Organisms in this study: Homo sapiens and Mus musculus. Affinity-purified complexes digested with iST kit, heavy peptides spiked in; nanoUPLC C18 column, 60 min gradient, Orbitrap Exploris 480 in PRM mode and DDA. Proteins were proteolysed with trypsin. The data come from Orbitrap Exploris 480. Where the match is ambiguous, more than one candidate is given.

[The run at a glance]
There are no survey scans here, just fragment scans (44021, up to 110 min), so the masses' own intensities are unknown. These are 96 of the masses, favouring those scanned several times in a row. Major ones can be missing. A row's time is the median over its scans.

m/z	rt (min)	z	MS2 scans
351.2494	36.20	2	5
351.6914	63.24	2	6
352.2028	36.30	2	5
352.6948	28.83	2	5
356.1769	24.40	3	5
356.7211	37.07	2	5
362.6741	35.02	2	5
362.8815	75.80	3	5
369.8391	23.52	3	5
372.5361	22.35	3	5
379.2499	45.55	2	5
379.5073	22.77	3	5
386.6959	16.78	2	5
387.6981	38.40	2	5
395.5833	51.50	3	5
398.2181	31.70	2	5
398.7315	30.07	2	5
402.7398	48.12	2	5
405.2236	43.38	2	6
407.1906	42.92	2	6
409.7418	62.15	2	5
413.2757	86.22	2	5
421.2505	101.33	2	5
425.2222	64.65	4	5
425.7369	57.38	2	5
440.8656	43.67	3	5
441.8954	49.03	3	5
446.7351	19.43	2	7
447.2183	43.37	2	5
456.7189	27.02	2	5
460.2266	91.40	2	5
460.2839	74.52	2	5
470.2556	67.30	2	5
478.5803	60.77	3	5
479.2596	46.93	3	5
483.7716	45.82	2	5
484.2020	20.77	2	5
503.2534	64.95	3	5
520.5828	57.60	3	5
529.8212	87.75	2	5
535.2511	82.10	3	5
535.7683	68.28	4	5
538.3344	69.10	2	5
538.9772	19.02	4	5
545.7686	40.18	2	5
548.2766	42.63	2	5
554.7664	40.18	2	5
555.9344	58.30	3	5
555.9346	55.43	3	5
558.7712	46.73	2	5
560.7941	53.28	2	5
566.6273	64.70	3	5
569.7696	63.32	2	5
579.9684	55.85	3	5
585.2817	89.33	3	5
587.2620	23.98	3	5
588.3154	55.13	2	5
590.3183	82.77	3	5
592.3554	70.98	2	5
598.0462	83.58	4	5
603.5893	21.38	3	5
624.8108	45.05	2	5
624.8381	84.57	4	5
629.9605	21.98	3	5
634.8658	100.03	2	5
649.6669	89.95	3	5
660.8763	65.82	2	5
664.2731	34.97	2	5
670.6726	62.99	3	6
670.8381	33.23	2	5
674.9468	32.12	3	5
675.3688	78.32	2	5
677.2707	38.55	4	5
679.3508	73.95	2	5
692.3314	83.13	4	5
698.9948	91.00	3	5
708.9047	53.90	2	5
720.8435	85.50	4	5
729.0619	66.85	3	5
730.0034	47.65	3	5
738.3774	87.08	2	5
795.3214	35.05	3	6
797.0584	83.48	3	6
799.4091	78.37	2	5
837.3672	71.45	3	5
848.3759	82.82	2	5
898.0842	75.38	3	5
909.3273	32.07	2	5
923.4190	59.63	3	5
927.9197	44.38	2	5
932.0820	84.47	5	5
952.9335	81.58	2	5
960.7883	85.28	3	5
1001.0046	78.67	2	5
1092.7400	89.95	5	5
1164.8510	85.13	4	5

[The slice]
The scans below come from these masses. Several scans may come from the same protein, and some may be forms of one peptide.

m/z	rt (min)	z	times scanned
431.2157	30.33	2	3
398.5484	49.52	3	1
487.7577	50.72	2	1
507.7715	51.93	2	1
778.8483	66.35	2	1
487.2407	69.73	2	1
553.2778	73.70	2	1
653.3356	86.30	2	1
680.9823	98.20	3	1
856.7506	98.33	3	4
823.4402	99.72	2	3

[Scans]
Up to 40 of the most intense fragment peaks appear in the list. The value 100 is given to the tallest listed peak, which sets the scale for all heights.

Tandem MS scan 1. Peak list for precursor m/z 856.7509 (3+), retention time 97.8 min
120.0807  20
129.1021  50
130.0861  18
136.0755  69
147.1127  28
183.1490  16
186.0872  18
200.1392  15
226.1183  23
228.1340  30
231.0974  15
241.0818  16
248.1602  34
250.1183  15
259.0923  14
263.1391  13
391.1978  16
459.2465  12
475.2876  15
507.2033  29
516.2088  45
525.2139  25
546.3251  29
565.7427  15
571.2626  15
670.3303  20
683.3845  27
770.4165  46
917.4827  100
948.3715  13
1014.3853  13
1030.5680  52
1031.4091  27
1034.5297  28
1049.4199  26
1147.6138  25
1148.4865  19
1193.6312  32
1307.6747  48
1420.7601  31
Rank 1: EENKSDMNTVLNYIFSHAQVTK
Probability correct: 0.99
Source protein: Acetyl-CoA carboxylase 1 (ACACA, Q13085)
Assigned peaks:
120.0807  20 imm(F)
129.1021  50 y1-H2O+
130.0861  18 y1-NH3+
136.0755  69 imm(Y)
147.1127  28 y1+
183.1490  16 ?
186.0872  18 ?
200.1392  15 int(LN-CO)
226.1183  23 ?
228.1340  30 int(LN)
231.0974  15 a2+
241.0818  16 b2-H2O+
248.1602  34 y2+
250.1183  15 ?
259.0923  14 b2+
263.1391  13 ?
391.1978  16 int(LNY)
459.2465  12 y8++
475.2876  15 y4+
507.2033  29 ?
516.2088  45 b9-H2O++
525.2139  25 b9++
546.3251  29 y5+
565.7427  15 b10-H2O++
571.2626  15 ?
670.3303  20 ?
683.3845  27 y6+
770.4165  46 y7+
917.4827  100 y8+
948.3715  13 b8+
1014.3853  13 ?
1030.5680  52 y9+
1031.4091  27 b9-H2O+
1034.5297  28 ?
1049.4199  26 b9+
1147.6138  25 ?
1148.4865  19 b10+
1193.6312  32 y10+
1307.6747  48 y11+
1420.7601  31 y12+

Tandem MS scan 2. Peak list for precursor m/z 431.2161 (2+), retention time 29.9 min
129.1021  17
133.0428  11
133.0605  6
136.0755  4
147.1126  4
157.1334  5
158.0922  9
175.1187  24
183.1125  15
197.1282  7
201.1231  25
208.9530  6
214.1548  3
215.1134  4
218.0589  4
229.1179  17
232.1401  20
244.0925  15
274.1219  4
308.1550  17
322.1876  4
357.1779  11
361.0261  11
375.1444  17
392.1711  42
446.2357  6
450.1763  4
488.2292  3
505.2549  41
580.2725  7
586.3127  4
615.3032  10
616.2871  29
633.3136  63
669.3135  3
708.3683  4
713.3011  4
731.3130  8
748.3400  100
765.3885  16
Rank 1: IDQLC(+57.02)GR
Probability correct: 0.99
Source protein: Acetyl-CoA carboxylase 1 (ACACA, Q13085)
Assigned peaks:
129.1021  17 ?
133.0428  11 imm(C(cam))
133.0605  6 ?
136.0755  4 ?
147.1126  4 ?
157.1334  5 ?
158.0922  9 y1-NH3+
175.1187  24 y1+
183.1125  15 ?
197.1282  7 ?
201.1231  25 a2+
208.9530  6 ?
214.1548  3 ?
215.1134  4 y2-NH3+
218.0589  4 int(C(+57.02)G)
229.1179  17 b2+
232.1401  20 y2+
244.0925  15 int(DQ)
274.1219  4 int(LC(+57.02))
308.1550  17 ?
322.1876  4 ?
357.1779  11 b3+
361.0261  11 ?
375.1444  17 y3-NH3+
392.1711  42 y3+
446.2357  6 ?
450.1763  4 ?
488.2292  3 y4-NH3+
505.2549  41 y4+
580.2725  7 ?
586.3127  4 ?
615.3032  10 ?
616.2871  29 y5-NH3+
633.3136  63 y5+
669.3135  3 ?
708.3683  4 ?
713.3011  4 ?
731.3130  8 y6-NH3+
748.3400  100 y6+
765.3885  16 ?

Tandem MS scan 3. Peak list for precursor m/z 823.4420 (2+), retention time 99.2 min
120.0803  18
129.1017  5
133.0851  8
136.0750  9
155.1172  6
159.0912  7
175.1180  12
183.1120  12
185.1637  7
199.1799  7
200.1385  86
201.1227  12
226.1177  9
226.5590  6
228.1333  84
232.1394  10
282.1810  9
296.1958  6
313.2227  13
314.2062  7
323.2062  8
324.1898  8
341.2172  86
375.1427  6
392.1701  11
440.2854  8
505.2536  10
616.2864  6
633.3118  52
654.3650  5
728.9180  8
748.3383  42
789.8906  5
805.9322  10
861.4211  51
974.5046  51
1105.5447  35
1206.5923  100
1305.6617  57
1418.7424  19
Compared with scan 2, this peptide measures about 784.45 Da heavier. Recurring here: scan 2's y1+, y2+, y3+, y4+, y5+ and y6+.
Rank 1: NLLVTMLIDQLC(+57.02)GR
Probability correct: 0.99
Source protein: Acetyl-CoA carboxylase 1 (ACACA, Q13085)
Assigned peaks:
120.0803  18 ?
129.1017  5 ?
133.0851  8 ?
136.0750  9 ?
155.1172  6 ?
159.0912  7 ?
175.1180  12 y1+
183.1120  12 int(VT-H2O)
185.1637  7 ?
199.1799  7 ?
200.1385  86 a2+
201.1227  12 int(VT)
226.1177  9 ?
226.5590  6 ?
228.1333  84 b2+
232.1394  10 y2+
282.1810  9 ?
296.1958  6 int(LVT-H2O)
313.2227  13 a3+
314.2062  7 int(LVT)
323.2062  8 b3-H2O+
324.1898  8 b3-NH3+
341.2172  86 b3+
375.1427  6 y3-NH3+
392.1701  11 y3+
440.2854  8 b4+
505.2536  10 y4+
616.2864  6 y5-NH3+
633.3118  52 y5+
654.3650  5 b6-H2O+
728.9180  8 ?
748.3383  42 y6+
789.8906  5 ?
805.9322  10 ?
861.4211  51 y7+
974.5046  51 y8+
1105.5447  35 y9+
1206.5923  100 y10+
1305.6617  57 y11+
1418.7424  19 y12+

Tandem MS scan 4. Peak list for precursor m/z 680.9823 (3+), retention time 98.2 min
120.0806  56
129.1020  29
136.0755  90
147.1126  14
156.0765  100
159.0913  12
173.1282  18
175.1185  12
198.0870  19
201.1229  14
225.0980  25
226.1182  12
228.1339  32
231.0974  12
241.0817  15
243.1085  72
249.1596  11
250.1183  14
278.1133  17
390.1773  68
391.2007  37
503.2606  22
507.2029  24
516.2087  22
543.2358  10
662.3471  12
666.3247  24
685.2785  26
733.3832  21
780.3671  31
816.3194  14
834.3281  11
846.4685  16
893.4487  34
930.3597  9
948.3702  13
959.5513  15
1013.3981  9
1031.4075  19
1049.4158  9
Relative to scan 1, this peptide measures about 527.31 Da lighter. Recurring here: that scan's b8+ and b9+. Moved by the same mass: scan 1's y6+ to 156.0765 (y1+ here), y7+ to 243.1085 (y2+ here), y8+ to 390.1773 (y3+ here), y9+ to 503.2606 (y4+ here), y10+ to 666.3247 (y5+ here).
Rank 1: EENKSDMNTVLNYIFSH
Probability correct: 0.99
Source protein: Acetyl-CoA carboxylase 1 (ACACA, Q13085)
Assigned peaks:
120.0806  56 imm(F)
129.1020  29 ?
136.0755  90 imm(Y)
147.1126  14 ?
156.0765  100 y1+
159.0913  12 ?
173.1282  18 int(TV-CO)
175.1185  12 ?
198.0870  19 ?
201.1229  14 int(TV)
225.0980  25 y2-H2O+
226.1182  12 ?
228.1339  32 int(LN)
231.0974  12 a2+
241.0817  15 b2-H2O+
243.1085  72 y2+
249.1596  11 ?
250.1183  14 int(NY-CO)
278.1133  17 int(NY)
390.1773  68 y3+
391.2007  37 ?
503.2606  22 y4+
507.2029  24 ?
516.2087  22 b9-H2O++
543.2358  10 ?
662.3471  12 ?
666.3247  24 y5+
685.2785  26 b6-H2O+
733.3832  21 ?
780.3671  31 y6+
816.3194  14 b7-H2O+
834.3281  11 b7+
846.4685  16 ?
893.4487  34 y7+
930.3597  9 b8-H2O+
948.3702  13 b8+
959.5513  15 ?
1013.3981  9 ?
1031.4075  19 b9-H2O+
1049.4158  9 b9+

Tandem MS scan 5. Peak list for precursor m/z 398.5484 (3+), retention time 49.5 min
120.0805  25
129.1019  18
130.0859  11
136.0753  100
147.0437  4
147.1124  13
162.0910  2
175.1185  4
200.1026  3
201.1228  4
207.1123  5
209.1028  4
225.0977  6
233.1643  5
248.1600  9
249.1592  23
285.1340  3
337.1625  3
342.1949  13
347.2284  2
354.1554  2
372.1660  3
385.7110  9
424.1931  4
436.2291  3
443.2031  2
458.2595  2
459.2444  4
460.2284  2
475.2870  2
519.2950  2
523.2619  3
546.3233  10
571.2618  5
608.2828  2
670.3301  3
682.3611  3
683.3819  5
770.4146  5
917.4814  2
Against scan 1, the neutral mass is about 1374.61 Da lighter. Shared peaks include that scan's y1+, y2+, y4+, y5+, y6+, y7+, y8+ and y8++.
Rank 1: YIFSHAQVTK
Probability correct: 0.99
Source protein: Acetyl-CoA carboxylase 1 (ACACA, Q13085)
Assigned peaks:
120.0805  25 imm(F)
129.1019  18 y1-H2O+
130.0859  11 y1-NH3+
136.0753  100 imm(Y)
147.0437  4 ?
147.1124  13 y1+
162.0910  2 ?
175.1185  4 ?
200.1026  3 int(AQ)
201.1228  4 int(VT)
207.1123  5 ?
209.1028  4 int(HA)
225.0977  6 int(SH)
233.1643  5 ?
248.1600  9 y2+
249.1592  23 a2+
285.1340  3 ?
337.1625  3 int(HAQ)
342.1949  13 y6++
347.2284  2 y3+
354.1554  2 int(FSH-H2O)
372.1660  3 int(FSH)
385.7110  9 y7++
424.1931  4 int(SHAQ)
436.2291  3 int(HAQV)
443.2031  2 int(FSHA)
458.2595  2 y4-NH3+
459.2444  4 y8++
460.2284  2 ?
475.2870  2 y4+
519.2950  2 ?
523.2619  3 ?
546.3233  10 y5+
571.2618  5 ?
608.2828  2 ?
670.3301  3 ?
682.3611  3 ?
683.3819  5 y6+
770.4146  5 y7+
917.4814  2 y8+

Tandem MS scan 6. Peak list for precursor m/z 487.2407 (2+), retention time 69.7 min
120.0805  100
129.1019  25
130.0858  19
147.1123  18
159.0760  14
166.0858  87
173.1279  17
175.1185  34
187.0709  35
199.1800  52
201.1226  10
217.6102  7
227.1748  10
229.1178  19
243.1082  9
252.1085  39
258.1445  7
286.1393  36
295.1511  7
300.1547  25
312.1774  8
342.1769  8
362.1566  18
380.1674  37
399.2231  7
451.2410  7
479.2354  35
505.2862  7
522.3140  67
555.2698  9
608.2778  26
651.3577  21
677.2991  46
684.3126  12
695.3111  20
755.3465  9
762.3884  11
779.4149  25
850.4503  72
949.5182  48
Rank 1: HNQVESIF
Probability correct: 0.99
Source protein: Acetyl-CoA carboxylase 1 (ACACA, Q13085) (or a close relative)
Assigned peaks:
120.0805  100 imm(F)
129.1019  25 ?
130.0858  19 ?
147.1123  18 ?
159.0760  14 ?
166.0858  87 y1+
173.1279  17 ?
175.1185  34 ?
187.0709  35 ?
199.1800  52 ?
201.1226  10 ?
217.6102  7 ?
227.1748  10 ?
229.1178  19 ?
243.1082  9 ?
252.1085  39 b2+
258.1445  7 ?
286.1393  36 ?
295.1511  7 ?
300.1547  25 ?
312.1774  8 ?
342.1769  8 int(NQV)
362.1566  18 b3-H2O+
380.1674  37 b3+
399.2231  7 ?
451.2410  7 a4+
479.2354  35 b4+
505.2862  7 ?
522.3140  67 ?
555.2698  9 ?
608.2778  26 b5+
651.3577  21 ?
677.2991  46 b6-H2O+
684.3126  12 ?
695.3111  20 b6+
755.3465  9 ?
762.3884  11 ?
779.4149  25 ?
850.4503  72 ?
949.5182  48 ?

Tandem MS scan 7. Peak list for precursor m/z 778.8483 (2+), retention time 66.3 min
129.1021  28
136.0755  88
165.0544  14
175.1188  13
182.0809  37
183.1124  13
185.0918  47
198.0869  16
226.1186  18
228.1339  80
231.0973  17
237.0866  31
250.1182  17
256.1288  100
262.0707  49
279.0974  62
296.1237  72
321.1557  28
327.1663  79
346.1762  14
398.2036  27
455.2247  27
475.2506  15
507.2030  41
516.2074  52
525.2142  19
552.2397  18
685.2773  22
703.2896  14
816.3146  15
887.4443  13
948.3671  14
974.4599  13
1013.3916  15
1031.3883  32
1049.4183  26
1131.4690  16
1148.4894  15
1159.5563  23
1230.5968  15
Relative to scan 4, this peptide measures about 484.24 Da lighter. The peaks in common include that scan's b8+ and b9+. Moved by the same mass: scan 4's y5+ to 182.0809 (y1+ here), y6+ to 296.1237 (y2+ here).
Rank 1: EENKSDMNTVLNY
Probability correct: 0.99
Source protein: Acetyl-CoA carboxylase 1 (ACACA, Q13085)
Assigned peaks:
129.1021  28 ?
136.0755  88 imm(Y)
165.0544  14 ?
175.1188  13 ?
182.0809  37 y1+
183.1124  13 ?
185.0918  47 ?
198.0869  16 ?
226.1186  18 ?
228.1339  80 ?
231.0973  17 a2+
237.0866  31 ?
250.1182  17 ?
256.1288  100 ?
262.0707  49 ?
279.0974  62 y2-NH3+
296.1237  72 y2+
321.1557  28 ?
327.1663  79 ?
346.1762  14 ?
398.2036  27 ?
455.2247  27 ?
475.2506  15 ?
507.2030  41 ?
516.2074  52 b9-H2O++
525.2142  19 b9++
552.2397  18 ?
685.2773  22 b6-H2O+
703.2896  14 b6+
816.3146  15 b7-H2O+
887.4443  13 ?
948.3671  14 b8+
974.4599  13 ?
1013.3916  15 ?
1031.3883  32 ?
1049.4183  26 b9+
1131.4690  16 b10-NH3+
1148.4894  15 b10+
1159.5563  23 ?
1230.5968  15 ?

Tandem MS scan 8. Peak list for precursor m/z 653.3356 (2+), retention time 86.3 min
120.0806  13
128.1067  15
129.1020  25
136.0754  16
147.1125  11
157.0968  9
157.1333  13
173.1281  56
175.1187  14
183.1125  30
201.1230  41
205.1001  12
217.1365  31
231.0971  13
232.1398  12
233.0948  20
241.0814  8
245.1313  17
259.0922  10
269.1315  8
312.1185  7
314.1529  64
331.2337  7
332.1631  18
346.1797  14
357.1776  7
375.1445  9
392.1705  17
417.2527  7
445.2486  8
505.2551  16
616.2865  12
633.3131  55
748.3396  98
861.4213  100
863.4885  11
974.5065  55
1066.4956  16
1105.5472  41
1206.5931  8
Against scan 3, the neutral mass is about 340.21 Da lighter. Recurring here: that scan's y3+, y4+, y5+, y6+, y7+, y8+, y9+ and y10+.
Rank 1: VTMLIDQLC(+57.02)GR
Probability correct: 0.99
Source protein: Acetyl-CoA carboxylase 1 (ACACA, Q13085)
Assigned peaks:
120.0806  13 ?
128.1067  15 ?
129.1020  25 ?
136.0754  16 ?
147.1125  11 ?
157.0968  9 ?
157.1333  13 ?
173.1281  56 a2+
175.1187  14 y1+
183.1125  30 b2-H2O+
201.1230  41 b2+
205.1001  12 int(TM-CO)
217.1365  31 int(ML-CO)
231.0971  13 ?
232.1398  12 y2+
233.0948  20 int(TM)
241.0814  8 ?
245.1313  17 int(ML)
259.0922  10 ?
269.1315  8 ?
312.1185  7 ?
314.1529  64 b3-H2O+
331.2337  7 ?
332.1631  18 b3+
346.1797  14 int(TML)
357.1776  7 int(IDQ)
375.1445  9 y3-NH3+
392.1705  17 y3+
417.2527  7 a4+
445.2486  8 b4+
505.2551  16 y4+
616.2865  12 y5-NH3+
633.3131  55 y5+
748.3396  98 y6+
861.4213  100 y7+
863.4885  11 ?
974.5065  55 y8+
1066.4956  16 ?
1105.5472  41 y9+
1206.5931  8 y10+

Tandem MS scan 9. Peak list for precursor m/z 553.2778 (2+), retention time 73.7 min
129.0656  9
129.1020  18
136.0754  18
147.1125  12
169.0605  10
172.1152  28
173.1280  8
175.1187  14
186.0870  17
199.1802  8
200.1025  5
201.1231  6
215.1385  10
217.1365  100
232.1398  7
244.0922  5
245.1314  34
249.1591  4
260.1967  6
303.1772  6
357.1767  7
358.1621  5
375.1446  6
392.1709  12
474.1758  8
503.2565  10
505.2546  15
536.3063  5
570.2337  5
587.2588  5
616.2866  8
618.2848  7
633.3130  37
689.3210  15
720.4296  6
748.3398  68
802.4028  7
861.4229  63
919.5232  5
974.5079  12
Relative to scan 8, the neutral mass is about 200.12 Da lighter. Recurring here: that scan's y1+, y2+, y3+, y4+, y5+, y6+, y7+ and y8+. Moved by the same mass: scan 8's b4+ to 245.1314 (b2+ here).
Rank 1: MLIDQLC(+57.02)GR
Probability correct: 0.99
Source protein: Acetyl-CoA carboxylase 1 (ACACA, Q13085)
Assigned peaks:
129.0656  9 ?
129.1020  18 ?
136.0754  18 ?
147.1125  12 ?
169.0605  10 ?
172.1152  28 ?
173.1280  8 ?
175.1187  14 y1+
186.0870  17 ?
199.1802  8 ?
200.1025  5 ?
201.1231  6 ?
215.1385  10 ?
217.1365  100 a2+
232.1398  7 y2+
244.0922  5 int(DQ)
245.1314  34 b2+
249.1591  4 ?
260.1967  6 ?
303.1772  6 ?
357.1767  7 int(IDQ)
358.1621  5 ?
375.1446  6 y3-NH3+
392.1709  12 y3+
474.1758  8 ?
503.2565  10 ?
505.2546  15 y4+
536.3063  5 ?
570.2337  5 ?
587.2588  5 ?
616.2866  8 y5-NH3+
618.2848  7 ?
633.3130  37 y5+
689.3210  15 ?
720.4296  6 ?
748.3398  68 y6+
802.4028  7 ?
861.4229  63 y7+
919.5232  5 ?
974.5079  12 y8+

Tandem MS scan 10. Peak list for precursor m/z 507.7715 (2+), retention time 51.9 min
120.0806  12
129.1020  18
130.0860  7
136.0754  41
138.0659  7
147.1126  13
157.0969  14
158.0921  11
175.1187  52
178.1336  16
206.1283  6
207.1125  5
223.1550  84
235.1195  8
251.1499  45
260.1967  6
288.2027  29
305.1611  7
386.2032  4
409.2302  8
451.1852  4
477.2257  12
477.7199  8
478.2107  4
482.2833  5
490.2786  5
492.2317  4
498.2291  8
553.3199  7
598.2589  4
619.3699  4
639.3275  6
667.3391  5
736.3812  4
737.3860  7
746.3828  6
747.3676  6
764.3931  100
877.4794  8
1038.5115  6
Rank 1: HLPSYELR
Probability correct: 0.99
Source protein: Acetyl-CoA carboxylase 1 (ACACA, Q13085) (or a close relative)
Assigned peaks:
120.0806  12 ?
129.1020  18 ?
130.0860  7 ?
136.0754  41 imm(Y)
138.0659  7 ?
147.1126  13 ?
157.0969  14 ?
158.0921  11 y1-NH3+
175.1187  52 y1+
178.1336  16 ?
206.1283  6 ?
207.1125  5 ?
223.1550  84 a2+
235.1195  8 ?
251.1499  45 b2+
260.1967  6 ?
288.2027  29 y2+
305.1611  7 ?
386.2032  4 ?
409.2302  8 ?
451.1852  4 ?
477.2257  12 ?
477.7199  8 ?
478.2107  4 ?
482.2833  5 ?
490.2786  5 ?
492.2317  4 ?
498.2291  8 ?
553.3199  7 ?
598.2589  4 ?
619.3699  4 ?
639.3275  6 ?
667.3391  5 y5+
736.3812  4 ?
737.3860  7 ?
746.3828  6 y6-H2O+
747.3676  6 y6-NH3+
764.3931  100 y6+
877.4794  8 y7+
1038.5115  6 ?

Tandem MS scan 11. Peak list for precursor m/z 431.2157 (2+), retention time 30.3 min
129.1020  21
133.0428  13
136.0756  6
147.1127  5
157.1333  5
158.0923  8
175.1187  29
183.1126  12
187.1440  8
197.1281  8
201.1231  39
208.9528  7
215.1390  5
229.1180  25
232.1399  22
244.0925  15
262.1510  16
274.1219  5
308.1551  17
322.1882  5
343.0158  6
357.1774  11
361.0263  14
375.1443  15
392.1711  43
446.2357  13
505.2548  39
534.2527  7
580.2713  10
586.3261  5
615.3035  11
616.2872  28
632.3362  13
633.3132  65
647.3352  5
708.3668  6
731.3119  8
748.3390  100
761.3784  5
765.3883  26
The same precursor as scan 2 and at about the same time. The peaks in common include that scan's b2+, b3+, y1+, y2+, y3+, y4+, y5+ and y6+.
Rank 1: IDQLC(+57.02)GR
Probability correct: 0.99
Source protein: Acetyl-CoA carboxylase 1 (ACACA, Q13085)
Assigned peaks:
129.1020  21 ?
133.0428  13 imm(C(cam))
136.0756  6 ?
147.1127  5 ?
157.1333  5 ?
158.0923  8 y1-NH3+
175.1187  29 y1+
183.1126  12 ?
187.1440  8 ?
197.1281  8 ?
201.1231  39 a2+
208.9528  7 ?
215.1390  5 ?
229.1180  25 b2+
232.1399  22 y2+
244.0925  15 int(DQ)
262.1510  16 ?
274.1219  5 int(LC(+57.02))
308.1551  17 ?
322.1882  5 ?
343.0158  6 ?
357.1774  11 b3+
361.0263  14 ?
375.1443  15 y3-NH3+
392.1711  43 y3+
446.2357  13 ?
505.2548  39 y4+
534.2527  7 ?
580.2713  10 ?
586.3261  5 ?
615.3035  11 ?
616.2872  28 y5-NH3+
632.3362  13 ?
633.3132  65 y5+
647.3352  5 ?
708.3668  6 ?
731.3119  8 y6-NH3+
748.3390  100 y6+
761.3784  5 ?
765.3883  26 ?

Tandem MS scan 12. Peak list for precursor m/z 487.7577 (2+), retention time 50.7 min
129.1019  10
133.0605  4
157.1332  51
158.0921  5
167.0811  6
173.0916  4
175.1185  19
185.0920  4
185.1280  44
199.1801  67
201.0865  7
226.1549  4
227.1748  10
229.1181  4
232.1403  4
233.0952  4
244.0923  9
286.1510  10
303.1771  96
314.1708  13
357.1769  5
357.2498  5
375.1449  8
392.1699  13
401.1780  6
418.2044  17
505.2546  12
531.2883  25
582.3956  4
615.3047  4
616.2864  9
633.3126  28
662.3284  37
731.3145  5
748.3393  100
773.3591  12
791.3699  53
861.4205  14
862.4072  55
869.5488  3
Relative to scan 2, the neutral mass is about 113.08 Da heavier. Recurring here: that scan's y1+, y2+, y3+, y4+, y5+ and y6+.
Rank 1: LIDQLC(+57.02)GR
Probability correct: 0.99
Source protein: Acetyl-CoA carboxylase 1 (ACACA, Q13085)
Assigned peaks:
129.1019  10 ?
133.0605  4 ?
157.1332  51 ?
158.0921  5 y1-NH3+
167.0811  6 ?
173.0916  4 ?
175.1185  19 y1+
185.0920  4 ?
185.1280  44 ?
199.1801  67 a2+
201.0865  7 ?
226.1549  4 ?
227.1748  10 b2+
229.1181  4 ?
232.1403  4 y2+
233.0952  4 ?
244.0923  9 ?
286.1510  10 ?
303.1771  96 ?
314.1708  13 ?
357.1769  5 int(IDQ)
357.2498  5 ?
375.1449  8 y3-NH3+
392.1699  13 y3+
401.1780  6 ?
418.2044  17 ?
505.2546  12 y4+
531.2883  25 ?
582.3956  4 ?
615.3047  4 ?
616.2864  9 y5-NH3+
633.3126  28 y5+
662.3284  37 ?
731.3145  5 y6-NH3+
748.3393  100 y6+
773.3591  12 ?
791.3699  53 ?
861.4205  14 y7+
862.4072  55 ?
869.5488  3 ?

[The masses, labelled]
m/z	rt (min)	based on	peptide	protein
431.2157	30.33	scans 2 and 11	IDQLC(+57.02)GR	ACACA
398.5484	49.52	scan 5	YIFSHAQVTK	ACACA
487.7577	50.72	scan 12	LIDQLC(+57.02)GR	ACACA
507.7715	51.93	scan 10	HLPSYELR	ACACA (or a close relative)
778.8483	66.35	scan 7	EENKSDMNTVLNY	ACACA
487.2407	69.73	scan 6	HNQVESIF	ACACA (or a close relative)
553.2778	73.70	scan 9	MLIDQLC(+57.02)GR	ACACA
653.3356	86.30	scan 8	VTMLIDQLC(+57.02)GR	ACACA
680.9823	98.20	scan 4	EENKSDMNTVLNYIFSH	ACACA
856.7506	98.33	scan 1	EENKSDMNTVLNYIFSHAQVTK	ACACA
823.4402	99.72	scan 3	NLLVTMLIDQLC(+57.02)GR	ACACA

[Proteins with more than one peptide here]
- Scans 1, 2, 3, 4, 5, 6, 7, 8, 9, 10, 11 and 12: 11 peptides of Acetyl-CoA carboxylase 1 (ACACA, Q13085). These scans cover residues 1015-1036, 1038-1051 and 1089-1104 of its 2346 residues. 2 of the peptides could also come from a close relative.